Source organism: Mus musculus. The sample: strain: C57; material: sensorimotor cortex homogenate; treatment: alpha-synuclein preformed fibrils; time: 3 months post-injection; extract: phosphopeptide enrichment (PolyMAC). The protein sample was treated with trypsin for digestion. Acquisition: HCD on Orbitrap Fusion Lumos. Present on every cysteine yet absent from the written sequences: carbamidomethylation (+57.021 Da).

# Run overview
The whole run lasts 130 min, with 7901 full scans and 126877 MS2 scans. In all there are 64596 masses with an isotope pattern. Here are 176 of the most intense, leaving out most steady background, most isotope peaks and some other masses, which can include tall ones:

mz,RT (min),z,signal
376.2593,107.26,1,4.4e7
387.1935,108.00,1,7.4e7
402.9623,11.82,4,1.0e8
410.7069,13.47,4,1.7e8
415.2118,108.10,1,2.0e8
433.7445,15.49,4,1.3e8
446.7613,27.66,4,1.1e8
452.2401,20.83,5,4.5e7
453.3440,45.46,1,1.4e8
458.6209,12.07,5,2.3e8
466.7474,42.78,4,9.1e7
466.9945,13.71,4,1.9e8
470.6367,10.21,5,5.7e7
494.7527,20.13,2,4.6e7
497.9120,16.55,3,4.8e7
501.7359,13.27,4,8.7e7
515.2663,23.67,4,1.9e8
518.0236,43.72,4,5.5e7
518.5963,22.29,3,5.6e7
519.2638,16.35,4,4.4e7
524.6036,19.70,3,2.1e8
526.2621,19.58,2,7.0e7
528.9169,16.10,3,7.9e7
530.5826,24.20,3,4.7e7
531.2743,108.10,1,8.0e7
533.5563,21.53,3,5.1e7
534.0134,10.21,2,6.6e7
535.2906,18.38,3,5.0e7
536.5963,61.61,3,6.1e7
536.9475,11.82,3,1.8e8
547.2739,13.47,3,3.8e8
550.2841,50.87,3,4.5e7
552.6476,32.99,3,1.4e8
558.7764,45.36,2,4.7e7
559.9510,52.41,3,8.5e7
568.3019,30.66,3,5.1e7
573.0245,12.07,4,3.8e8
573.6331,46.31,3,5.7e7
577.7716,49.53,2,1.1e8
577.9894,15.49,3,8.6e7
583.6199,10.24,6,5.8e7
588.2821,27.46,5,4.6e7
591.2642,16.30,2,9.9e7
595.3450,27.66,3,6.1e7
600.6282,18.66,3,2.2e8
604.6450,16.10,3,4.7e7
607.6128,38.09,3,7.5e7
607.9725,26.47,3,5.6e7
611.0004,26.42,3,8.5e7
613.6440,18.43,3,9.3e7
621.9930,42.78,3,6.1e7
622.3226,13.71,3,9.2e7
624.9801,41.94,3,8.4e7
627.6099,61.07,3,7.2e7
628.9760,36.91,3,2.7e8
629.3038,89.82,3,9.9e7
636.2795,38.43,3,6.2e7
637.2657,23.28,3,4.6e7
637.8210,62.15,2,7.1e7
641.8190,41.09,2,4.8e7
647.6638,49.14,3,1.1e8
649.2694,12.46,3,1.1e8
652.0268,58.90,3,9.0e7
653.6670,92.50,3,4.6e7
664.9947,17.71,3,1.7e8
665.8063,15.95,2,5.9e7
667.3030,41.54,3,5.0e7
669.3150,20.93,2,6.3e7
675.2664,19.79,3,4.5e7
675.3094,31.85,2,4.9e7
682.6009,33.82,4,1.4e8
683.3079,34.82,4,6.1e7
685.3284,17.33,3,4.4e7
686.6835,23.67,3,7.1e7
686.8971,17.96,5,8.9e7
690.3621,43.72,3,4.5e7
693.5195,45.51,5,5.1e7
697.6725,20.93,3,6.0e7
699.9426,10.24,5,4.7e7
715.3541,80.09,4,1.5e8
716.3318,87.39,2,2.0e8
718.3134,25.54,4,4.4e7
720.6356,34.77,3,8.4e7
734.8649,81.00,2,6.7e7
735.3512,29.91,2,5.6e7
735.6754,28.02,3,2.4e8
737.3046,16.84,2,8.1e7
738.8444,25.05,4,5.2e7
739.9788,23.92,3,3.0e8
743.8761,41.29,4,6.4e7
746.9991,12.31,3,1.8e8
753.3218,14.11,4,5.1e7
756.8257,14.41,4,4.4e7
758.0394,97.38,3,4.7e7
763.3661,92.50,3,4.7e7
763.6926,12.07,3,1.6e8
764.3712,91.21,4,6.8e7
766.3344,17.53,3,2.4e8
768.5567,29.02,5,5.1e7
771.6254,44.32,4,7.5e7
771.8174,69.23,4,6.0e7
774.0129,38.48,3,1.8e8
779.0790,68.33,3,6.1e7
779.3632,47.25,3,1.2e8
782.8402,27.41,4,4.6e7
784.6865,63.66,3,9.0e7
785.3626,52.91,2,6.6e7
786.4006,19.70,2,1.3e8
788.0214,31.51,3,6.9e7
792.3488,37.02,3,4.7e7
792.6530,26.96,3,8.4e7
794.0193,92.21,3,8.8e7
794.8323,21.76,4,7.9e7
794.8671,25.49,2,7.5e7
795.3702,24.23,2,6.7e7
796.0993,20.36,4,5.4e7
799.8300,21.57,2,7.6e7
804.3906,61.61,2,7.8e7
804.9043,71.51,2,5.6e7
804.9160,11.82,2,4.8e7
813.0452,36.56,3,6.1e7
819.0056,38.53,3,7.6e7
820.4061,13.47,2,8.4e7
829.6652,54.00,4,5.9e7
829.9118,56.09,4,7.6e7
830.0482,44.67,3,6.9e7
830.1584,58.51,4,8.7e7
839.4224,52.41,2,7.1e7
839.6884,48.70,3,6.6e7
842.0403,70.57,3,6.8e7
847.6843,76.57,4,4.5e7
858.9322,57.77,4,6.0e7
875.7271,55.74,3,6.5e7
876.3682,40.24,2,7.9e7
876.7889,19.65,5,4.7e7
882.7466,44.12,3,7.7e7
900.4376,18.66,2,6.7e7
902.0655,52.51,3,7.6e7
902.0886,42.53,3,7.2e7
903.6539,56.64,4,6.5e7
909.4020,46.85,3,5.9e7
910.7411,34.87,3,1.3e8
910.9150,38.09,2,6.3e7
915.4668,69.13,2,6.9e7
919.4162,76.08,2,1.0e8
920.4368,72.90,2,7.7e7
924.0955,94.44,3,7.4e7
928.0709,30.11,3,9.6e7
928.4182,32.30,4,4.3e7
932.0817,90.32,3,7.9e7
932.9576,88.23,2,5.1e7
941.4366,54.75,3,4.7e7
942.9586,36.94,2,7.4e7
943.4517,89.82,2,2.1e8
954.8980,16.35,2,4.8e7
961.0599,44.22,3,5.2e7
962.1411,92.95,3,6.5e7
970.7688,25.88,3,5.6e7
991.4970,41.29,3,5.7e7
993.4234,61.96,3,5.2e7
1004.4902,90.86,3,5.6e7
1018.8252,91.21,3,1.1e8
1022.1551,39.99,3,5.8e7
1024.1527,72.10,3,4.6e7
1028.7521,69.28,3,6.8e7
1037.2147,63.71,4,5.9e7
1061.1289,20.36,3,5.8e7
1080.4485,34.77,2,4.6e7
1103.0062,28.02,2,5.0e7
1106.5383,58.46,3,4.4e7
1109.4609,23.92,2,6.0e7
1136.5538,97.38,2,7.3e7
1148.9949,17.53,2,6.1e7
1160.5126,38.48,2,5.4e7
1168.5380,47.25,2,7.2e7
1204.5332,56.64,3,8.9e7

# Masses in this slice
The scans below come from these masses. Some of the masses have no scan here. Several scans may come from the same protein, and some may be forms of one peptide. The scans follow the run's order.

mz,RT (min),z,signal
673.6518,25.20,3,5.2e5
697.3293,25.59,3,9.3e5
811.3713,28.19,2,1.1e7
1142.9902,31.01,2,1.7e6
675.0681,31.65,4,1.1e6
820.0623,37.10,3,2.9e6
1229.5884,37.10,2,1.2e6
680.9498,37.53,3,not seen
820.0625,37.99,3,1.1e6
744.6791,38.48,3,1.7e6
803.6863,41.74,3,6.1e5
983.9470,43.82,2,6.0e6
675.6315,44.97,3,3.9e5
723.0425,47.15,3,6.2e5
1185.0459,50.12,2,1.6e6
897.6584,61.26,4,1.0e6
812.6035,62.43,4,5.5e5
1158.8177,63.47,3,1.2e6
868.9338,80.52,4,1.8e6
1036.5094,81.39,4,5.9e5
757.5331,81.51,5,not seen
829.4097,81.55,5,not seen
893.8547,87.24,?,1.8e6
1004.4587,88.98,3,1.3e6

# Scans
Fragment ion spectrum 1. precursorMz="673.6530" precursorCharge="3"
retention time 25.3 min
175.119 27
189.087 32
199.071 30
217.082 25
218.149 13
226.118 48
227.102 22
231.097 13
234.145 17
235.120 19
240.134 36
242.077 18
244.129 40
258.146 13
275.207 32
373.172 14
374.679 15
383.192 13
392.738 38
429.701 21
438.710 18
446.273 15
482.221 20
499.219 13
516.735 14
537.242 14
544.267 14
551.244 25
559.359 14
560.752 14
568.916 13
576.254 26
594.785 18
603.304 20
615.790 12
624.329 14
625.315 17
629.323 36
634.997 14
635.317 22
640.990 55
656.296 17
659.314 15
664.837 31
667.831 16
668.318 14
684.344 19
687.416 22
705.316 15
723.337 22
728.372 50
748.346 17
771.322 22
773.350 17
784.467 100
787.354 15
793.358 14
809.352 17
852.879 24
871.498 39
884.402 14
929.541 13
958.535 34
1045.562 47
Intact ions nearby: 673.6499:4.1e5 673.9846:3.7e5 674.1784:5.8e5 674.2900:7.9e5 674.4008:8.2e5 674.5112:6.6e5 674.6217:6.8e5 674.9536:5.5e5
Assigned peaks:
* 175.119 = y1+
* 446.273 = y4+
* 559.359 = y5+
* 687.416 = y7+
* 784.467 = y8+
* 392.738 = y8++
* 871.498 = y9+
* 958.535 = y10+
* 1045.562 = y11+
* 748.346 = b8-H3PO4+
* 374.679 = b8-H3PO4++
* 438.710 = b9-H3PO4++
* 482.221 = b10-H3PO4++
* 640.990 = precursor-H3PO4+++
* 226.118 = int PGA
ID: S(+79.97)PGRGSHSQSSSPGALTLGR (favoured, 75%); SPGRGS(+79.97)HSQSSSPGALTLGR (outside chance, 10%)

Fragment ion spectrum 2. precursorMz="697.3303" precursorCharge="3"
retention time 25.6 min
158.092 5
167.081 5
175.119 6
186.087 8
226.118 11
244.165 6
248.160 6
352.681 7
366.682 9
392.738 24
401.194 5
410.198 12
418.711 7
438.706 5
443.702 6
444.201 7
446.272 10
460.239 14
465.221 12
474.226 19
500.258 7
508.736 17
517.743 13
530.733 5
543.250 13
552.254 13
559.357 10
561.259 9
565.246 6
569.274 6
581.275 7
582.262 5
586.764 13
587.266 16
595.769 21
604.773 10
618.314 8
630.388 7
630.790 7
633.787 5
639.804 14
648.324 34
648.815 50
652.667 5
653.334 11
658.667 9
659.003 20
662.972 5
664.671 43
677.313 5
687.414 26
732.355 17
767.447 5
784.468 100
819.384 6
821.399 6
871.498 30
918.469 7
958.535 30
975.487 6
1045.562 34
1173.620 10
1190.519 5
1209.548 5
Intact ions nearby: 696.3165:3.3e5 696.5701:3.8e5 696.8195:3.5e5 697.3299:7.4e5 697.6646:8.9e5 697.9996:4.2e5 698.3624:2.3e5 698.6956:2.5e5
Assigned peaks:
* 175.119 = y1+
* 446.272 = y4+
* 559.357 = y5+
* 630.388 = y6+
* 687.414 = y7+
* 784.468 = y8+
* 392.738 = y8++
* 871.498 = y9+
* 958.535 = y10+
* 1045.562 = y11+
* 1173.620 = y12+
* 158.092 = y1-NH3+
* 767.447 = y8-NH3+
* 732.355 = b8-H3PO4+
* 366.682 = b8-H3PO4++
* 819.384 = b9-H3PO4+
* 410.198 = b9-H3PO4++
* 474.226 = b10-H3PO4++
* 517.743 = b11-H3PO4++
* 561.259 = b12-H3PO4++
* 604.773 = b13-H3PO4++
* 664.671 = precursor-H3PO4+++
* 226.118 = int PGA
ID: AS(+79.97)PGRGSHSQSSSPGALTLGR (favoured, 75%); ASPGRGS(+79.97)HSQSSSPGALTLGR (outside chance, 20%)

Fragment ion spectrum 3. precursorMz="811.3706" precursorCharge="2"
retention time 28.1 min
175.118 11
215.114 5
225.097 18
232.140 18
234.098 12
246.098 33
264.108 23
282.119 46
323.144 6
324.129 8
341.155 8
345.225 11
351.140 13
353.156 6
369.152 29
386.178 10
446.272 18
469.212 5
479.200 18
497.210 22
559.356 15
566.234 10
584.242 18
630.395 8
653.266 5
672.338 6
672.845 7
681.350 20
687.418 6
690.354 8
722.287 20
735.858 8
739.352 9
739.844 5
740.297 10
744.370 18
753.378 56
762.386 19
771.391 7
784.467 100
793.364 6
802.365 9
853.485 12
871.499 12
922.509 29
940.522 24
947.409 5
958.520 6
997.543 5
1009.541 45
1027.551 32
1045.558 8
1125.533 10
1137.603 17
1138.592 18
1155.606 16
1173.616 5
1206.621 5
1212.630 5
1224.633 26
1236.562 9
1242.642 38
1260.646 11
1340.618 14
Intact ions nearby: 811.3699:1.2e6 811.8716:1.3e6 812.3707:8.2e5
Assigned peaks:
* 175.118 = y1+
* 232.140 = y2+
* 345.225 = y3+
* 446.272 = y4+
* 559.356 = y5+
* 630.395 = y6+
* 687.418 = y7+
* 784.467 = y8+
* 871.499 = y9+
* 1125.533 = y11+
* 1340.618 = y13+
* 282.119 = b3+
* 369.152 = b4+
* 497.210 = b5+
* 584.242 = b6+
* 215.114 = y2-NH3+
* 853.485 = y9-H2O+
* 940.522 = y10-H3PO4+
* 1027.551 = y11-H3PO4+
* 1155.606 = y12-H3PO4+
* 1236.562 = y12-NH3+
* 1242.642 = y13-H3PO4+
* 690.354 = y14-H3PO4++
* 264.108 = b3-H2O+
* 351.140 = b4-H2O+
* 479.200 = b5-H2O+
* 566.234 = b6-H2O+
* 653.266 = b7-H3PO4+
* 740.297 = b8-H3PO4+
* 341.155 = a4+
* 469.212 = a5+
* 762.386 = precursor-H3PO4++
* 802.365 = precursor-H2O++
* 225.097 = int SH
* 353.156 = int HSQ
ID: GSHSQSS(+79.97)SPGALTLGR (favoured, 70%); GSHSQSSS(+79.97)PGALTLGR (outside chance, 25%)

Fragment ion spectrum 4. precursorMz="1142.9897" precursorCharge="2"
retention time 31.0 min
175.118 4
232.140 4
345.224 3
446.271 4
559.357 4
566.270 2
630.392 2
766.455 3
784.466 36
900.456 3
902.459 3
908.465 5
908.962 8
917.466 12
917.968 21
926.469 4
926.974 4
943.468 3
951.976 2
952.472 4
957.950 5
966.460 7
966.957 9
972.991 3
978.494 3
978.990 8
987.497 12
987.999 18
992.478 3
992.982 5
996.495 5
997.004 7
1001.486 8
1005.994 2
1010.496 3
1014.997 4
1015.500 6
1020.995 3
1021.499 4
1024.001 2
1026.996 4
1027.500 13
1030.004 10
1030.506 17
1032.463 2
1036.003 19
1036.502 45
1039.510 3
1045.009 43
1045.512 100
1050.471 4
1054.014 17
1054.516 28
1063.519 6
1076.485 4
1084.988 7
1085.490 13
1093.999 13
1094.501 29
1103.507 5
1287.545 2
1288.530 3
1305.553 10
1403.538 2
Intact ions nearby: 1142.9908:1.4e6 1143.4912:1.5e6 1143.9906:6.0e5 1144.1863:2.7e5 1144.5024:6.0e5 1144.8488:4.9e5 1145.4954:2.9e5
Assigned peaks:
* 175.118 = y1+
* 232.140 = y2+
* 345.224 = y3+
* 446.271 = y4+
* 559.357 = y5+
* 630.392 = y6+
* 784.466 = y8+
* 966.460 = y19++
* 766.455 = y8-H2O+
* 917.466 = y19-H3PO4++
* 957.950 = y19-NH3++
* 566.270 = b6-H3PO4+
* 1403.538 = b14-H3PO4+
* 1093.999 = precursor-H3PO4++
* 917.968 = y19-H3PO4++ M+1
* 966.957 = y19++ M+1
* 1094.501 = precursor-H3PO4++ M+1
ID: DAS(+79.97)PGRGSHSQSSS(+79.97)PGALTLGR (favoured, 80%)

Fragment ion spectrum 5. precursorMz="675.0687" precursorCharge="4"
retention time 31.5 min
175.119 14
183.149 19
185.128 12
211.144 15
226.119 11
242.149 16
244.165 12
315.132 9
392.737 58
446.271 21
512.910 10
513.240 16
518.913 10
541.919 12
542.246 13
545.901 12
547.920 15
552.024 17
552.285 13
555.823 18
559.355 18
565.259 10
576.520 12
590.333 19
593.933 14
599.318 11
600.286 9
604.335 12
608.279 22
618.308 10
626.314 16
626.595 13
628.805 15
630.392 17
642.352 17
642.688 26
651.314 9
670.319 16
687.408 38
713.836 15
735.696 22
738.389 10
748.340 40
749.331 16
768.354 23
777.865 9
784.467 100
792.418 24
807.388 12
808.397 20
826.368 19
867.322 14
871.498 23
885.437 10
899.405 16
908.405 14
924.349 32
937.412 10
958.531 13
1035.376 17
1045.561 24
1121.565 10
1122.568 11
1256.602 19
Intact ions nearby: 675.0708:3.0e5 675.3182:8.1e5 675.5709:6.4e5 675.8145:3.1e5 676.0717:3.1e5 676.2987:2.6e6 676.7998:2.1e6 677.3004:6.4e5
Assigned peaks:
* 175.119 = y1+
* 446.271 = y4+
* 559.355 = y5+
* 630.392 = y6+
* 687.408 = y7+
* 784.467 = y8+
* 392.737 = y8++
* 871.498 = y9+
* 958.531 = y10+
* 1045.561 = y11+
* 608.279 = b5+
* 748.340 = b7-H3PO4+
* 670.319 = b13-H3PO4++
* 713.836 = b14-H3PO4++
* 777.865 = b15-H3PO4++
* 908.405 = b18-H3PO4++
* 226.119 = int PGA
* 242.149 = int GAL
ID: (-17.03)-QPQRDAS(+79.97)PGRGSHSQSSSPGALTLGR (favoured, 80%); (-17.03)-QPQRDASPGRGS(+79.97)HSQSSSPGALTLGR (outside chance, 15%)

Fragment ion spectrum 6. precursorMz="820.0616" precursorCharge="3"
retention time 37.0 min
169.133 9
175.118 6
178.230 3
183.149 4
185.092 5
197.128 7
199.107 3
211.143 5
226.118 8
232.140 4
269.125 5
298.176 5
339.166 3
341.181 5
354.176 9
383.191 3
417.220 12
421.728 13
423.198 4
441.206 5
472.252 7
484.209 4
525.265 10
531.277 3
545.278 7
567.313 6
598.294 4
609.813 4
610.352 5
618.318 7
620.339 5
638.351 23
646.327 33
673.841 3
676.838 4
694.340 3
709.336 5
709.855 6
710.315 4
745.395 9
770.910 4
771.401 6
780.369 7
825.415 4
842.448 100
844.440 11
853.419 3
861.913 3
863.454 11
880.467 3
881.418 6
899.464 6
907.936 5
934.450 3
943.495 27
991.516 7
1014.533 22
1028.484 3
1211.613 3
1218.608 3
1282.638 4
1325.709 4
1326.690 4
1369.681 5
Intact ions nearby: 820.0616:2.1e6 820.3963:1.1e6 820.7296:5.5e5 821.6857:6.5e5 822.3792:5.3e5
Assigned peaks:
* 175.118 = y1+
* 232.140 = y2+
* 417.220 = y4+
* 545.278 = y5+
* 646.327 = y6+
* 745.395 = y7+
* 842.448 = y8+
* 421.728 = y8++
* 943.495 = y9+
* 472.252 = y9++
* 1014.533 = y10+
* 211.143 = b2+
* 298.176 = b3+
* 567.313 = b6+
* 638.351 = b7+
* 863.454 = b9+
* 991.516 = b10+
* 825.415 = y8-NH3+
* 1211.613 = y12-H3PO4+
* 1282.638 = y13-H3PO4+
* 1369.681 = y14-H3PO4+
* 620.339 = b7-H2O+
* 1218.608 = b13-H3PO4+
* 183.149 = a2+
* 610.352 = a7+
* 169.133 = int PV-CO
* 185.092 = int PS
* 197.128 = int PV
* 199.107 = int PT
* 226.118 = int PQ
* 341.181 = int PTAA
* 354.176 = int PQQ
* 383.191 = int PSPT
* 441.206 = int PQQS
* 525.265 = int PSPTAA
ID: LPSPTAAPQQSAS(+79.97)QATPVTQGQGR (favoured, 80%); LPSPTAAPQQS(+79.97)ASQATPVTQGQGR (outside chance, 15%)

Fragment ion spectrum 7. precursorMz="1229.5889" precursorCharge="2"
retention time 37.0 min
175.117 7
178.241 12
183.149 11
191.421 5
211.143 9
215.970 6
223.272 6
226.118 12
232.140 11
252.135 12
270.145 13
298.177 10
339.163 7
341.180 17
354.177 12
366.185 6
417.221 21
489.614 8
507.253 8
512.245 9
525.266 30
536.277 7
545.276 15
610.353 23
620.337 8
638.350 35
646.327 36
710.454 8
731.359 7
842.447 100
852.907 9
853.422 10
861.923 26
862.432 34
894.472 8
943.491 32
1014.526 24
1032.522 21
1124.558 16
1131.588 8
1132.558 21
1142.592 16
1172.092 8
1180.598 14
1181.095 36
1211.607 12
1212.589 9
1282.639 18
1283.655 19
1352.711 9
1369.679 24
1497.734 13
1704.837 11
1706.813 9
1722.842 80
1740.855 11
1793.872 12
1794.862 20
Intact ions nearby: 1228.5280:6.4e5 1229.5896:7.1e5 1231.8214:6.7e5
Assigned peaks:
* 175.117 = y1+
* 232.140 = y2+
* 417.221 = y4+
* 545.276 = y5+
* 646.327 = y6+
* 842.447 = y8+
* 943.491 = y9+
* 1014.526 = y10+
* 1142.592 = y11+
* 211.143 = b2+
* 298.177 = b3+
* 638.350 = b7+
* 1211.607 = y12-H3PO4+
* 1282.639 = y13-H3PO4+
* 1369.679 = y14-H3PO4+
* 1497.734 = y15-H3PO4+
* 1722.842 = y17-H3PO4+
* 861.923 = y17-H3PO4++
* 1793.872 = y18-H3PO4+
* 620.337 = b7-H2O+
* 1131.588 = b12-H2O+
* 1132.558 = b12-NH3+
* 1794.862 = b18-H2O+
* 183.149 = a2+
* 610.353 = a7+
* 1180.598 = precursor-H3PO4++
* 226.118 = int PQ
* 252.135 = int PTA-H2O
* 270.145 = int PTA
* 341.180 = int PTAA
* 354.177 = int PQQ
* 512.245 = int PQQSA
* 525.266 = int PSPTAA
* 862.432 = y17-H3PO4++ M+1
* 1181.095 = precursor-H3PO4++ M+1
ID: LPSPTAAPQQSAS(+79.97)QATPVTQGQGR (probable, 90%); LPSPTAAPQQS(+79.97)ASQATPVTQGQGR (outside chance, 5%)

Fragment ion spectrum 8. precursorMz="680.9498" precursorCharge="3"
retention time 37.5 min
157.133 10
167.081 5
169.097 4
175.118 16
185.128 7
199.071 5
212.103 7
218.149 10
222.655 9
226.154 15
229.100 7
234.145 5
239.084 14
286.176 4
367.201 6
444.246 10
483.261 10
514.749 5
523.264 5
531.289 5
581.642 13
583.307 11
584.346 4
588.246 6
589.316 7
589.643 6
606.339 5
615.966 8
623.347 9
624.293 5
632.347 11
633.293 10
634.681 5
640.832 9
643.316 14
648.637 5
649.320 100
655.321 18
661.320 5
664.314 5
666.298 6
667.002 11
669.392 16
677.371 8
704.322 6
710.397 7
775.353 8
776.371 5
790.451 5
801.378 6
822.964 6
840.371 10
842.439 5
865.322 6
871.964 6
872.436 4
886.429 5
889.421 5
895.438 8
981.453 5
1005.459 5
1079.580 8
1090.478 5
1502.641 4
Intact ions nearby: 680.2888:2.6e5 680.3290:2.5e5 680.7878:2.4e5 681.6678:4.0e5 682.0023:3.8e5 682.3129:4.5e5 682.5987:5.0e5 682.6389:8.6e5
Assigned peaks: no assignments
ID: unidentified

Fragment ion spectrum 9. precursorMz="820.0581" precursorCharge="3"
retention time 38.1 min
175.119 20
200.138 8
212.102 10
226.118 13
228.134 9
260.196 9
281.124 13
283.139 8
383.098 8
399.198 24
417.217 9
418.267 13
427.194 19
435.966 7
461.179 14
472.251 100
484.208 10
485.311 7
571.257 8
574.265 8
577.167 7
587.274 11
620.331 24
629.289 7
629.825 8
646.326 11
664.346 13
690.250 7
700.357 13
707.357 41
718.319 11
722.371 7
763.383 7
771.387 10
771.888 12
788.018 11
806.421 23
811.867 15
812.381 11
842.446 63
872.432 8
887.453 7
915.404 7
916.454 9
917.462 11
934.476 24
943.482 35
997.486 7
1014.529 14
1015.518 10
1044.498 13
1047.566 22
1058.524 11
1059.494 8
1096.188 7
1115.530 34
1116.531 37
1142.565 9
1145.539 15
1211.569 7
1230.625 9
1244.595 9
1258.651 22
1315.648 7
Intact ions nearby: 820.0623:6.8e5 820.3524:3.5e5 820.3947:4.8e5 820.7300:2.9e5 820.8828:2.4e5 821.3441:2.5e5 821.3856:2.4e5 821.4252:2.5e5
The same neutral mass as scan 7, at another charge. A modification may sit on another residue here, which would move the fragments between the two sites. The peaks in common include that scan's y1+, y4+, y6+, y8+, y9+ and y10+.
Assigned peaks:
* 175.119 = y1+
* 417.217 = y4+
* 646.326 = y6+
* 842.446 = y8+
* 943.482 = y9+
* 472.251 = y9++
* 1014.529 = y10+
* 718.319 = b7+
* 620.331 = b7-H3PO4+
ID: LPS(+79.97)PTAAPQQSASQATPVTQGQGR (favoured, 65%); LPSPT(+79.97)AAPQQSASQATPVTQGQGR (outside chance, 15%)

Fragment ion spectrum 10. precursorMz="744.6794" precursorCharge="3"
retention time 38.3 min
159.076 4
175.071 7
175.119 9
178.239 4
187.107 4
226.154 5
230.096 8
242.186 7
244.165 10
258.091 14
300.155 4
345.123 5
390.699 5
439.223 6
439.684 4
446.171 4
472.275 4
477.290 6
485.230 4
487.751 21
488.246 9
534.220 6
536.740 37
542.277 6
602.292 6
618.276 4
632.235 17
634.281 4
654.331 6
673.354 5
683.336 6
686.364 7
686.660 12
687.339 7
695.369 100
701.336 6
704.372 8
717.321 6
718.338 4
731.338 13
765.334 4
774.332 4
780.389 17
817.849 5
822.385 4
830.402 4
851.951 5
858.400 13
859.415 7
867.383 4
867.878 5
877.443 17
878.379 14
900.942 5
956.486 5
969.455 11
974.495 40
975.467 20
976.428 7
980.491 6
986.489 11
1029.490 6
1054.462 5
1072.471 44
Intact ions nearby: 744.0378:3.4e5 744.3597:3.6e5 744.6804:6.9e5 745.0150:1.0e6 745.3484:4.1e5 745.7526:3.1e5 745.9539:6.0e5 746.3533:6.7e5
Assigned peaks:
* 244.165 = y2+
* 439.684 = y8++
* 1072.471 = y10+
* 536.740 = y10++
* 900.942 = y17++
* 1029.490 = y19++
* 686.660 = y19+++
* 175.071 = b2+
* 226.154 = y2-H2O+
* 683.336 = y7-H3PO4+
* 780.389 = y8-H3PO4+
* 390.699 = y8-H3PO4++
* 877.443 = y9-H3PO4+
* 439.223 = y9-H3PO4++
* 974.495 = y10-H3PO4+
* 1054.462 = y10-H2O+
* 487.751 = y10-H3PO4++
* 851.951 = y17-H3PO4++
* 980.491 = y19-H3PO4++
* 300.155 = int GEI
* 345.123 = int SPC
* 446.171 = int PCST
* 632.235 = int PCSTGE
ID: SSPCSTGEILKPPPPSEGS(+79.97)PK (favoured, 75%); SSPCSTGEILKPPPPS(+79.97)EGSPK (outside chance, 15%)

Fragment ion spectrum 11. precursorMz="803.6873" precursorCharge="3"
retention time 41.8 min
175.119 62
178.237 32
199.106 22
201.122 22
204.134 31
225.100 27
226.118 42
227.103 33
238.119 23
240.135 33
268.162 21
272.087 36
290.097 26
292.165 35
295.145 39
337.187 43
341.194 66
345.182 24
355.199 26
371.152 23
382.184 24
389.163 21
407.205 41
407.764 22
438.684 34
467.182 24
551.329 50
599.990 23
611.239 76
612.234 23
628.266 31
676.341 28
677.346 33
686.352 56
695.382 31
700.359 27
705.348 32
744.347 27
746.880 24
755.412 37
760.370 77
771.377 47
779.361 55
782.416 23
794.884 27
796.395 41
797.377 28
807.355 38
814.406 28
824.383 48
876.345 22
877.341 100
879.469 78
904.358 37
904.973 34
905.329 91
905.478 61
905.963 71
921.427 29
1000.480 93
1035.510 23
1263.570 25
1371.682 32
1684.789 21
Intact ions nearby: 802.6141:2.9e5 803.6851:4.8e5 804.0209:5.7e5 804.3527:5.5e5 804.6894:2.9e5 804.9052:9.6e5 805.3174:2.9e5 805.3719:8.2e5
Assigned peaks:
* 204.134 = y2+
* 341.194 = y3+
* 551.329 = y5+
* 695.382 = y7+
* 782.416 = y8+
* 879.469 = y9+
* 744.347 = y15++
* 1035.510 = y11-H3PO4+
* 225.100 = b3-H2O+
* 382.184 = b4-NH3+
* 628.266 = b6-H3PO4+
* 824.383 = b8-H3PO4+
* 904.358 = b8-H2O+
* 905.329 = b8-NH3+
* 921.427 = b9-H3PO4+
* 877.341 = b17-H2O++
* 355.199 = int PGLS
ID: QGGRCS(+79.97)PVPGLSSS(+79.97)PSGSPLHGK (favoured, 70%); QGGRCS(+79.97)PVPGLSS(+79.97)SPSGSPLHGK (outside chance, 15%); QGGRCS(+79.97)PVPGLS(+79.97)SSPSGSPLHGK (outside chance, 5%)

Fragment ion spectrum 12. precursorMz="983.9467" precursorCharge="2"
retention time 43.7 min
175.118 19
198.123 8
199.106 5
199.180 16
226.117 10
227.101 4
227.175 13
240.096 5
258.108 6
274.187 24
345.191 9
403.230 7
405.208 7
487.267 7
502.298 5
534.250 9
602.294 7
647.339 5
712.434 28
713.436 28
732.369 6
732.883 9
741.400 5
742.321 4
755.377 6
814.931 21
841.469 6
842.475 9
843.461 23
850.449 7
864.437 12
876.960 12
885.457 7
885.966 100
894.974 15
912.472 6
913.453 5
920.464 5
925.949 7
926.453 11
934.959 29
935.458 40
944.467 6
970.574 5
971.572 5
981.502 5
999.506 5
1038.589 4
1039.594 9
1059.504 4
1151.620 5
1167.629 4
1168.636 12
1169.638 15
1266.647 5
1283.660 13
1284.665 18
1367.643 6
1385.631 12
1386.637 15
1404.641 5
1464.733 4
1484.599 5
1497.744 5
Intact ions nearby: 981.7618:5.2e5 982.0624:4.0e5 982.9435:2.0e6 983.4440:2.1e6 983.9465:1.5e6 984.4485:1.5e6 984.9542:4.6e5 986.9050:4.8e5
Assigned peaks:
* 175.118 = y1+
* 405.208 = y3+
* 534.250 = y4+
* 647.339 = y5+
* 843.461 = y7+
* 227.175 = b2+
* 912.472 = y8-H3PO4+
* 999.506 = y9-H3PO4+
* 1385.631 = y12-H3PO4+
* 199.180 = a2+
* 934.959 = precursor-H3PO4++
* 935.458 = precursor-H3PO4++ M+1
* 1386.637 = y12-H3PO4+ M+1
ID: IIEQPECSS(+79.97)PVIETER (probable, 90%); IIEQPECS(+79.97)SPVIETER (outside chance, 5%)

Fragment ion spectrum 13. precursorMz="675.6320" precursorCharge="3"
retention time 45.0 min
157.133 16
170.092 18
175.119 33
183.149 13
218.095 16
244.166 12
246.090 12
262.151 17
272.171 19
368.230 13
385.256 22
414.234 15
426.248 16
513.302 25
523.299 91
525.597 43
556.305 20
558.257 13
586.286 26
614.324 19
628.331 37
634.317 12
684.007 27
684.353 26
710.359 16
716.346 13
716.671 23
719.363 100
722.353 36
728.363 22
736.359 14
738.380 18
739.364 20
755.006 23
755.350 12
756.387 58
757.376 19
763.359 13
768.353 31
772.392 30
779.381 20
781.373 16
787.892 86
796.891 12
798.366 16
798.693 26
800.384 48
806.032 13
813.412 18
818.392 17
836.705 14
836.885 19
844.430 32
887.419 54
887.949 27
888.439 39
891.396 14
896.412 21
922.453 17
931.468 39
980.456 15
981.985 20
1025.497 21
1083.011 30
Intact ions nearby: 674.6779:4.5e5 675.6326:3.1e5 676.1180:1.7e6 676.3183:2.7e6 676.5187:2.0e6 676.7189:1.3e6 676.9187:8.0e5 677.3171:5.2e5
Assigned peaks:
* 175.119 = y1+
* 272.171 = y2+
* 385.256 = y3+
* 614.324 = y5+
* 772.392 = y7+
* 887.419 = y8+
* 368.230 = y3-NH3+
* 634.317 = y12-H3PO4++
ID: (+42.01)-ATDDKSS(+79.97)PTLDSANDLPR (favoured, 75%); (+42.01)-ATDDKSSPT(+79.97)LDSANDLPR (outside chance, 10%); (+42.01)-ATDDKS(+79.97)SPTLDSANDLPR (outside chance, 5%)

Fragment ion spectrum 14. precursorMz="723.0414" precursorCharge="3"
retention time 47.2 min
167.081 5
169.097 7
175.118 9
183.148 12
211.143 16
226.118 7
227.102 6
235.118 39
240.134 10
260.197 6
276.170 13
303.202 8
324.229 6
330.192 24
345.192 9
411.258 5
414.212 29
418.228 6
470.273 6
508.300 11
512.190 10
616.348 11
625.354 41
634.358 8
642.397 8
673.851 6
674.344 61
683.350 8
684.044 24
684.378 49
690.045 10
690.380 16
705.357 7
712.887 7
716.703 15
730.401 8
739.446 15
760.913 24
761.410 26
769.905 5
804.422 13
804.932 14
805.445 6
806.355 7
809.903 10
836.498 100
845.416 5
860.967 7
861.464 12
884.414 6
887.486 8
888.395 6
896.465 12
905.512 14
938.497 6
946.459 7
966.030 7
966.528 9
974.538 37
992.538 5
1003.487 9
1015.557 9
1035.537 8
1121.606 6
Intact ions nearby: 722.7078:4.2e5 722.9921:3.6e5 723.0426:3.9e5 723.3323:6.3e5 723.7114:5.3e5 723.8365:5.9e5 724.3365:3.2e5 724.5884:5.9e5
Assigned peaks:
* 260.197 = y2+
* 805.445 = y8+
* 508.300 = y10++
* 809.903 = y16++
* 235.118 = b2+
* 760.913 = y16-H3PO4++
* 804.422 = y17-H3PO4++
* 860.967 = y18-H3PO4++
* 966.030 = y20-H3PO4++
* 330.192 = b3-H2O+
* 684.378 = b7-H2O+
* 966.528 = b10-H2O+
* 861.464 = b18-H3PO4++
* 690.045 = precursor-H3PO4+++
* 716.703 = precursor-H2O+++
* 324.229 = int PLL
* 411.258 = int PLLS
* 690.380 = precursor-H3PO4+++ M+1
* 761.410 = y16-H3PO4++ M+1
ID: HPLLSPGGPQS(+79.97)PLRGSTGSLK at M+1 (probable, 85%)

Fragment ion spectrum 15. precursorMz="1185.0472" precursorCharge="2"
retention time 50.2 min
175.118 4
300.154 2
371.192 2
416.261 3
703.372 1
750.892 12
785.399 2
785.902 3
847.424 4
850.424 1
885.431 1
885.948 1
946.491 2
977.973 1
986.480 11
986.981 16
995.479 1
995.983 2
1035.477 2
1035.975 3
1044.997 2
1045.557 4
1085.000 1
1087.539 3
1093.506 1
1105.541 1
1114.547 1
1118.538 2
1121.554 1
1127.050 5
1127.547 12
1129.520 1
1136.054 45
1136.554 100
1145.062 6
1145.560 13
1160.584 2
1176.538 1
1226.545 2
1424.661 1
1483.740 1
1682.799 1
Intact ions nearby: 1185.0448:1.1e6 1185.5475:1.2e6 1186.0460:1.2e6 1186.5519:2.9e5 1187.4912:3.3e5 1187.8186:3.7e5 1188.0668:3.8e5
Assigned peaks:
* 175.118 = y1+
* 416.261 = y3+
* 703.372 = y6+
* 847.424 = y8+
* 946.491 = y9+
* 1045.557 = y10+
* 1160.584 = y11+
* 750.892 = y14++
* 1035.477 = y19++
* 300.154 = b3+
* 371.192 = b4+
* 1483.740 = y14-NH3+
* 785.399 = y15-H3PO4++
* 885.431 = y17-H3PO4++
* 986.480 = y19-H3PO4++
* 1226.545 = b12-H3PO4+
* 1136.054 = precursor-H3PO4++
* 1176.538 = precursor-NH3++
* 785.902 = y15-H3PO4++ M+1
* 986.981 = y19-H3PO4++ M+1
* 1035.975 = y19++ M+1
* 1136.554 = precursor-H3PO4++ M+1
ID: LADAMAES(+79.97)PSRDVVGSGTELQR (secure, 99%)

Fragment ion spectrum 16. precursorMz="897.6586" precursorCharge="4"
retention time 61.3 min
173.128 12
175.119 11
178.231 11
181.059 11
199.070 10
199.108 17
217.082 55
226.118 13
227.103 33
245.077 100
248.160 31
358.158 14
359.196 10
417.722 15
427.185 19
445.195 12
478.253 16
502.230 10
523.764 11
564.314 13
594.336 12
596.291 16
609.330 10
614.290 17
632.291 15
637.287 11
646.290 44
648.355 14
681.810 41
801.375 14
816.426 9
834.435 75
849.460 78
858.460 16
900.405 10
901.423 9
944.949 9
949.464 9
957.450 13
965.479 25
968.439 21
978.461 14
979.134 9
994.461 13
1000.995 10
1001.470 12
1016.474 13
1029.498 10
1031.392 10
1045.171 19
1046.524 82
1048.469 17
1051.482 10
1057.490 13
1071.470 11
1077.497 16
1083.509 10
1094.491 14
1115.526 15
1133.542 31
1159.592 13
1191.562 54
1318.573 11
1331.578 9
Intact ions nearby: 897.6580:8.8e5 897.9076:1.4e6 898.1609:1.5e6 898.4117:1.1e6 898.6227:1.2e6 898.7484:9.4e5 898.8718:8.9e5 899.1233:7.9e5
Assigned peaks:
* 248.160 = y2+
* 478.253 = y4+
* 648.355 = y6+
* 1133.542 = y10+
* 900.405 = y25+++
* 1048.469 = y29+++
* 1077.497 = y30+++
* 245.077 = b2+
* 358.158 = b3+
* 445.195 = b4+
* 1318.573 = b12+
* 801.375 = b15++
* 994.461 = b19++
* 359.196 = y3-H2O+
* 1115.526 = y10-H2O+
* 944.949 = y18-H3PO4++
* 1083.509 = y20-NH3++
* 427.185 = b4-H2O+
* 217.082 = a2+
ID: DELSLEDSSRGESPVTADVSRGS(+79.97)PECVGLTETK (favoured, 65%); DELSLEDSSRGESPVTADVS(+79.97)RGSPECVGLTETK (outside chance, 10%); DELSLEDSSRGES(+79.97)PVTADVSRGSPECVGLTETK (outside chance, 5%)

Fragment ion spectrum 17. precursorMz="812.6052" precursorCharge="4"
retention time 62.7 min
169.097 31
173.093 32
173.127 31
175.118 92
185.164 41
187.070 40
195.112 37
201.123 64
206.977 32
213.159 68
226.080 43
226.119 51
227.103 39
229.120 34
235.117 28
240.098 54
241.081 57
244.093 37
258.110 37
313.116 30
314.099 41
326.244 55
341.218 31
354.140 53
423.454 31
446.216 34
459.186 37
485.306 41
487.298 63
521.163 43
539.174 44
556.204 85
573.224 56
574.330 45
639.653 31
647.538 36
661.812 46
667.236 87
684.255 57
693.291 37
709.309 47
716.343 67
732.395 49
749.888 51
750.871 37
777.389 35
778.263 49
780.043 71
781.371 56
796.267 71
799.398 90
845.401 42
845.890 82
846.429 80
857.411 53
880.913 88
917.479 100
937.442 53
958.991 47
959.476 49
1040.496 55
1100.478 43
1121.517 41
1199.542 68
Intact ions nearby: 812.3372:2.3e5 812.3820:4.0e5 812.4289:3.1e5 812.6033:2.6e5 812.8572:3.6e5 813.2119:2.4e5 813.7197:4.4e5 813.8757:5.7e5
Assigned peaks:
* 175.118 = y1+
* 487.298 = y4+
* 574.330 = y5+
* 732.395 = y7+
* 846.429 = y8+
* 917.479 = y9+
* 716.343 = y14++
* 845.401 = y16++
* 880.913 = y17++
* 937.442 = y18++
* 229.120 = b2+
* 201.123 = a2+
ID: DIKFDDS(+79.97)DTEQIAEEGDDNLANSASPSKR (favoured, 65%); DIKFDDSDT(+79.97)EQIAEEGDDNLANSASPSKR (outside chance, 25%)

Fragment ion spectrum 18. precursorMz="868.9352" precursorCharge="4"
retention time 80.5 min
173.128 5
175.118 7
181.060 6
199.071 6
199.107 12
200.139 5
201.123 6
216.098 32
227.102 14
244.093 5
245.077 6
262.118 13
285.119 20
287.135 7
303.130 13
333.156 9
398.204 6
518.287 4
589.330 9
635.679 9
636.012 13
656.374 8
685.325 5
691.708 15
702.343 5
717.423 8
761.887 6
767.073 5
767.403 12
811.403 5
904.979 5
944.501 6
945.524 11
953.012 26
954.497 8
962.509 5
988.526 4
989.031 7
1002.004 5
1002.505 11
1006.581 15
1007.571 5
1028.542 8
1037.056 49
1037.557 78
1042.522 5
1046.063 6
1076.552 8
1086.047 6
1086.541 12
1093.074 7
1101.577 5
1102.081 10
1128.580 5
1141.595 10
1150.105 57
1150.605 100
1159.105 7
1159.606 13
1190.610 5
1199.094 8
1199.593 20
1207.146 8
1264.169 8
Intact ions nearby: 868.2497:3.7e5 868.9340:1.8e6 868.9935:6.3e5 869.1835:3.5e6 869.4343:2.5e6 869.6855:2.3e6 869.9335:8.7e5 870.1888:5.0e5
Assigned peaks:
* 175.118 = y1+
* 518.287 = y4+
* 589.330 = y5+
* 717.423 = y6+
* 945.524 = y8+
* 1002.004 = y17++
* 1086.047 = y19++
* 1199.094 = y21++
* 1086.541 = y29+++
* 216.098 = b2+
* 303.130 = b3+
* 702.343 = b7+
* 1076.552 = b10+
* 953.012 = y17-H3PO4++
* 988.526 = y18-H3PO4++
* 1037.056 = y19-H3PO4++
* 1101.577 = y20-H3PO4++
* 1150.105 = y21-H3PO4++
* 199.071 = b2-NH3+
* 285.119 = b3-H2O+
* 398.204 = b4-H2O+
* 685.325 = b7-NH3+
* 287.135 = int TNA
* 333.156 = int NAF
* 989.031 = y18-H3PO4++ M+1
* 1037.557 = y19-H3PO4++ M+1
* 1102.081 = y20-H3PO4++ M+1
* 1150.605 = y21-H3PO4++ M+1
* 1199.593 = y21++ M+1
ID: SQSLTNAFNLPEPAPPRPSLS(+79.97)QDEVKAETIR (uncertain, 45%); SQSLTNAFNLPEPAPPRPS(+79.97)LSQDEVKAETIR (uncertain, 40%)

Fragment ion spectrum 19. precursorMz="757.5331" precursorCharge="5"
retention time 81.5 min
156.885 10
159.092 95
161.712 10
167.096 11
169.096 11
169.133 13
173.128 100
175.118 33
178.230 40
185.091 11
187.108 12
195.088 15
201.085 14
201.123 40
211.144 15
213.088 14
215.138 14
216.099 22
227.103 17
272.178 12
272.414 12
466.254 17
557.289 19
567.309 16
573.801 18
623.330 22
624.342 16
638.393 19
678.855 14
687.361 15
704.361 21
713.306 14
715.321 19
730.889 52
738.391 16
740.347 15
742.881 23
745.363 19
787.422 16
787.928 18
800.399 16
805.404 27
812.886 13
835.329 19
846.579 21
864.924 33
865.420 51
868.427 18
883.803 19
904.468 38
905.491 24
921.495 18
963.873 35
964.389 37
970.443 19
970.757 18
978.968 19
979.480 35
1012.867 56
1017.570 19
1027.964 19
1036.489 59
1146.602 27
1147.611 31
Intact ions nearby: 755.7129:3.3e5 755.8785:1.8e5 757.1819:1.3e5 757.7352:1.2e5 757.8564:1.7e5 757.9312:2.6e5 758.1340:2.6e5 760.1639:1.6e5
Assigned peaks:
* 175.118 = y1+
* 466.254 = y4+
* 567.309 = y5+
* 704.361 = y6+
* 805.404 = y7+
* 904.468 = y8+
* 1017.570 = y9+
* 1146.602 = y10+
* 573.801 = y10++
* 623.330 = y11++
* 687.361 = y12++
* 730.889 = y13++
* 787.422 = y14++
* 195.088 = b2+
* 883.803 = b16++
* 1012.867 = b18++
* 678.855 = y12-NH3++
* 963.873 = b18-H3PO4++
* 167.096 = a2+
* 159.092 = imm W
* 787.928 = y14++ M+1
* 1147.611 = y10+ M+1
ID: HGS(+79.97)YDSLASDHSGQEDEEWLSQVEIVTHTGPHR (uncertain, 45%); HGSYDS(+79.97)LASDHSGQEDEEWLSQVEIVTHTGPHR (outside chance, 35%)

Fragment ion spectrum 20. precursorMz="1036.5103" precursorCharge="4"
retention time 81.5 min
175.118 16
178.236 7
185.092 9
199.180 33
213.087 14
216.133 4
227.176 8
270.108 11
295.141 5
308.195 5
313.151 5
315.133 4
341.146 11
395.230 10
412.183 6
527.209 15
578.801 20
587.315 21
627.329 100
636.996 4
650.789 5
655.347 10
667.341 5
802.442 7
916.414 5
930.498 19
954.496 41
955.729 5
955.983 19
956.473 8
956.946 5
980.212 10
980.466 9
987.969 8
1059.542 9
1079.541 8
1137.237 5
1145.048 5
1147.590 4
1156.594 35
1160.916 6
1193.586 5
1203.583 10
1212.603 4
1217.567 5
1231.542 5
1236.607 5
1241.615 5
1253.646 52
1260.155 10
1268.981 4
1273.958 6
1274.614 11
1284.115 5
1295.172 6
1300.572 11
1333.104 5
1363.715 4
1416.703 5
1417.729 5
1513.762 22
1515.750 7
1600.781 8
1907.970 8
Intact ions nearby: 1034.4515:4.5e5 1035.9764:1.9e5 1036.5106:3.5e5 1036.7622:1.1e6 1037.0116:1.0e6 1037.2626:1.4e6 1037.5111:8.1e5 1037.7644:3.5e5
Assigned peaks:
* 175.118 = y1+
* 587.315 = y5+
* 802.442 = y7+
* 930.498 = y9+
* 1059.542 = y10+
* 1156.594 = y11+
* 578.801 = y11++
* 1253.646 = y12+
* 627.329 = y12++
* 1416.703 = y13+
* 1513.762 = y14+
* 1600.781 = y15+
* 1907.970 = y18+
* 954.496 = y18++
* 1260.155 = y24++
* 227.176 = b2+
* 1236.607 = y12-NH3+
* 199.180 = a2+
* 185.092 = int SP
* 213.087 = int PD
* 216.133 = int SK
* 270.108 = int PDG
* 308.195 = int PPL
* 341.146 = int PDGA
* 395.230 = int PPLS
* 412.183 = int PDGAA
* 527.209 = int PDGAAD
* 655.347 = int PPLSPY
ID: LLPDGAADGSFYLHS(+79.97)PEGLSKPPLSPYPPEGASKPLSDR (uncertain, 60%); LLPDGAADGS(+79.97)FYLHSPEGLSKPPLSPYPPEGASKPLSDR (outside chance, 20%); LLPDGAADGSFY(+79.97)LHSPEGLSKPPLSPYPPEGASKPLSDR (outside chance, 5%)

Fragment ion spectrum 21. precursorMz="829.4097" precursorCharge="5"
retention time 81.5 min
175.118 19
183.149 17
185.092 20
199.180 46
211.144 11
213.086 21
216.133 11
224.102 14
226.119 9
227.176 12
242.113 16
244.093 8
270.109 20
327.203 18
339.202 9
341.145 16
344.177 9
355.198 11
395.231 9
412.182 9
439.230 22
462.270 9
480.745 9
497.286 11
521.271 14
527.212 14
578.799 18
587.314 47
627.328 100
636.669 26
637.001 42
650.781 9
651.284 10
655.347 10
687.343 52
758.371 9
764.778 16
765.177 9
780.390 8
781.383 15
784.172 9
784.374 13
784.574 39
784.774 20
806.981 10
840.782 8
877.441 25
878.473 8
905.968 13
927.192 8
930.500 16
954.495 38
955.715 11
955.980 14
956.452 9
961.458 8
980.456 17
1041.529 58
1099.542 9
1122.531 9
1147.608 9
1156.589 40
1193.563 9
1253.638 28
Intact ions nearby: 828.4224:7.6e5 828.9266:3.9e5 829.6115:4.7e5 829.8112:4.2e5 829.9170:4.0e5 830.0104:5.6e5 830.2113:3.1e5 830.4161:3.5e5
Assigned peaks:
* 175.118 = y1+
* 587.314 = y5+
* 930.500 = y9+
* 1156.589 = y11+
* 578.799 = y11++
* 1253.638 = y12+
* 627.328 = y12++
* 905.968 = y17++
* 954.495 = y18++
* 636.669 = y18+++
* 784.172 = y37^5
* 227.176 = b2+
* 1041.529 = y10-H2O+
* 521.271 = y10-H2O++
* 199.180 = a2+
* 183.149 = int LP-CO
* 185.092 = int SP
* 211.144 = int LP
* 213.086 = int PD
* 216.133 = int SK
* 244.093 = int DGA
* 270.109 = int PDG
* 341.145 = int PDGA
* 395.231 = int PPLS
* 412.182 = int PDGAA
* 527.212 = int PDGAAD
* 655.347 = int PPLSPY
* 637.001 = y18+++ M+1
* 784.374 = y37^5 M+1
* 784.574 = y37^5 M+2
* 784.774 = y37^5 M+3
ID: LLPDGAADGSFYLHS(+79.97)PEGLSKPPLSPYPPEGASKPLSDR (outside chance, 30%); LLPDGAADGSFY(+79.97)LHSPEGLSKPPLSPYPPEGASKPLSDR (outside chance, 15%); LLPDGAADGS(+79.97)FYLHSPEGLSKPPLSPYPPEGASKPLSDR (outside chance, 10%); LLPDGAADGSFYLHSPEGLS(+79.97)KPPLSPYPPEGASKPLSDR (outside chance, 5%)

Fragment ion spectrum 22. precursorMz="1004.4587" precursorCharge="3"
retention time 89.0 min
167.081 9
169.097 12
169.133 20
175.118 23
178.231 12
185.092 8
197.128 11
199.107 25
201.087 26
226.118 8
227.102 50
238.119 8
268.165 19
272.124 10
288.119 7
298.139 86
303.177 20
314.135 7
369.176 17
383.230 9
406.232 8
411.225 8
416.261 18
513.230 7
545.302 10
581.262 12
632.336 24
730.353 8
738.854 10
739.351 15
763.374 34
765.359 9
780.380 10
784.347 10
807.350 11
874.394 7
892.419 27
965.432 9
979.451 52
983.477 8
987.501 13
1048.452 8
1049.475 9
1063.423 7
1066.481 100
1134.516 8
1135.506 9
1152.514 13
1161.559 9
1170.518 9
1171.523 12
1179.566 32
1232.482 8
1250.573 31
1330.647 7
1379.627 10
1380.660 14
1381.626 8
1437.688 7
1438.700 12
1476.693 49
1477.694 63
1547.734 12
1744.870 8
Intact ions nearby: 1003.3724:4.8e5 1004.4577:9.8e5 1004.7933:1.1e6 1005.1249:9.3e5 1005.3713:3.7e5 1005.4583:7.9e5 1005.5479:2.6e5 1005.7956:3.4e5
Assigned peaks:
* 175.118 = y1+
* 303.177 = y3+
* 416.261 = y4+
* 545.302 = y5+
* 632.336 = y6+
* 763.374 = y7+
* 892.419 = y8+
* 979.451 = y9+
* 1066.481 = y10+
* 1179.566 = y11+
* 1476.693 = y14+
* 738.854 = y14++
* 1547.734 = y15+
* 201.087 = b2+
* 272.124 = b3+
* 1161.559 = y11-H2O+
* 765.359 = y15-H2O++
* 784.347 = b9-H3PO4+
* 1170.518 = b13-H3PO4+
* 1437.688 = b16-H3PO4+
* 169.097 = int AP
* 169.133 = int PV-CO
* 197.128 = int PV
* 199.107 = int PT
* 227.102 = int PE
* 268.165 = int PVA
* 288.119 = int AES
* 298.139 = int APE
* 369.176 = int APEA
* 411.225 = int PEAL
* 739.351 = y14++ M+1
* 1171.523 = b13-H3PO4+ M+1
* 1438.700 = b16-H3PO4+ M+1
* 1477.694 = y14+ M+1
ID: AEAESGLGS(+79.97)PTSTPVAPEALSSEMSELGAR (uncertain, 45%); AEAES(+79.97)GLGSPTSTPVAPEALSSEMSELGAR (outside chance, 30%); AEAESGLGSPTST(+79.97)PVAPEALSSEMSELGAR (outside chance, 15%); AEAESGLGSPTS(+79.97)TPVAPEALSSEMSELGAR (outside chance, 5%)

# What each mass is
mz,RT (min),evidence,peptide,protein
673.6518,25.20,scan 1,S(+79.97)PGRGSHSQSSSPGALTLGR (site uncertain),Syn1
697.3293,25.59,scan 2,AS(+79.97)PGRGSHSQSSSPGALTLGR (site uncertain),Syn1
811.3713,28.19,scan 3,GSHSQSS(+79.97)SPGALTLGR (site uncertain),Syn1
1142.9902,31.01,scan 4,DAS(+79.97)PGRGSHSQSSS(+79.97)PGALTLGR (uncertain),"Syn1, if the peptide is right"
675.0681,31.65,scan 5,(-17.03)-QPQRDAS(+79.97)PGRGSHSQSSSPGALTLGR (site uncertain),Syn1
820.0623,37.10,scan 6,LPSPTAAPQQSAS(+79.97)QATPVTQGQGR (site uncertain),Syn1
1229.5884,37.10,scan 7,LPSPTAAPQQSAS(+79.97)QATPVTQGQGR (site uncertain),Syn1
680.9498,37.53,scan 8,not assigned,-
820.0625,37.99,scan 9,LPS(+79.97)PTAAPQQSASQATPVTQGQGR (site uncertain),Syn1
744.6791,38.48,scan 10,SSPCSTGEILKPPPPSEGS(+79.97)PK (site uncertain),Camsap3
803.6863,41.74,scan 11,QGGRCS(+79.97)PVPGLSSS(+79.97)PSGSPLHGK (site uncertain),Bcas3
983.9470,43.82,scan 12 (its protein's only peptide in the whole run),IIEQPECSS(+79.97)PVIETER (site uncertain),Ap4e1 (rests on one peptide)
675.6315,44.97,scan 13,(+42.01)-ATDDKSS(+79.97)PTLDSANDLPR (site uncertain),Pikfyve
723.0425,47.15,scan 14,HPLLSPGGPQS(+79.97)PLRGSTGSLK at M+1,Camsap3
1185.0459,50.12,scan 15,LADAMAES(+79.97)PSRDVVGSGTELQR,Bcas3
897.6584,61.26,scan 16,DELSLEDSSRGESPVTADVSRGS(+79.97)PECVGLTETK (site uncertain),Stim2
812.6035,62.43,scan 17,DIKFDDS(+79.97)DTEQIAEEGDDNLANSASPSKR (site uncertain),Pikfyve
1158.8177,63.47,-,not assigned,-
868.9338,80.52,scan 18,SQSLTNAFNLPEPAPPRPSLS(+79.97)QDEVKAETIR (site uncertain),Syn1
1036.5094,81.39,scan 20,LLPDGAADGSFYLHS(+79.97)PEGLSKPPLSPYPPEGASKPLSDR (site uncertain),Camsap3
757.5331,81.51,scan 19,HGS(+79.97)YDSLASDHSGQEDEEWLSQVEIVTHTGPHR (only a guess),"Bcas3, if the peptide is right"
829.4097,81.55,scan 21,LLPDGAADGSFYLHS(+79.97)PEGLSKPPLSPYPPEGASKPLSDR (only a guess),"Camsap3, if the peptide is right"
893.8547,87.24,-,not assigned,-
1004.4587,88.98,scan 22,AEAESGLGS(+79.97)PTSTPVAPEALSSEMSELGAR (site uncertain),Camsap3

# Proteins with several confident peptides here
- Scans 1, 2, 3, 5, 6, 7, 9 and 18: 6 peptides of Synapsin-1 (Syn1, O88935). These scans cover residues 421-446, 508-531 and 664-694 of its 706 residues. Scan 4 may belong here too.
- Scans 10, 14, 20 and 22: 4 peptides of Calmodulin-regulated spectrin-associated protein 3 (Camsap3, Q80VC9). These scans cover residues 358-378, 475-513, 530-550 and 578-607 of its 1252 residues. Scan 21 may belong here too.
- Scans 11 and 15: 2 peptides of BCAS3 microtubule associated cell migration factor (Bcas3, Q8CCN5). These scans cover residues 475-497 and 862-883 of its 928 residues. Scan 19 may belong here too.
- Scans 13 and 17: 2 peptides of 1-phosphatidylinositol 3-phosphate 5-kinase (Pikfyve, Q9Z1T6). These scans cover residues 2-19 and 469-497 of its 2097 residues.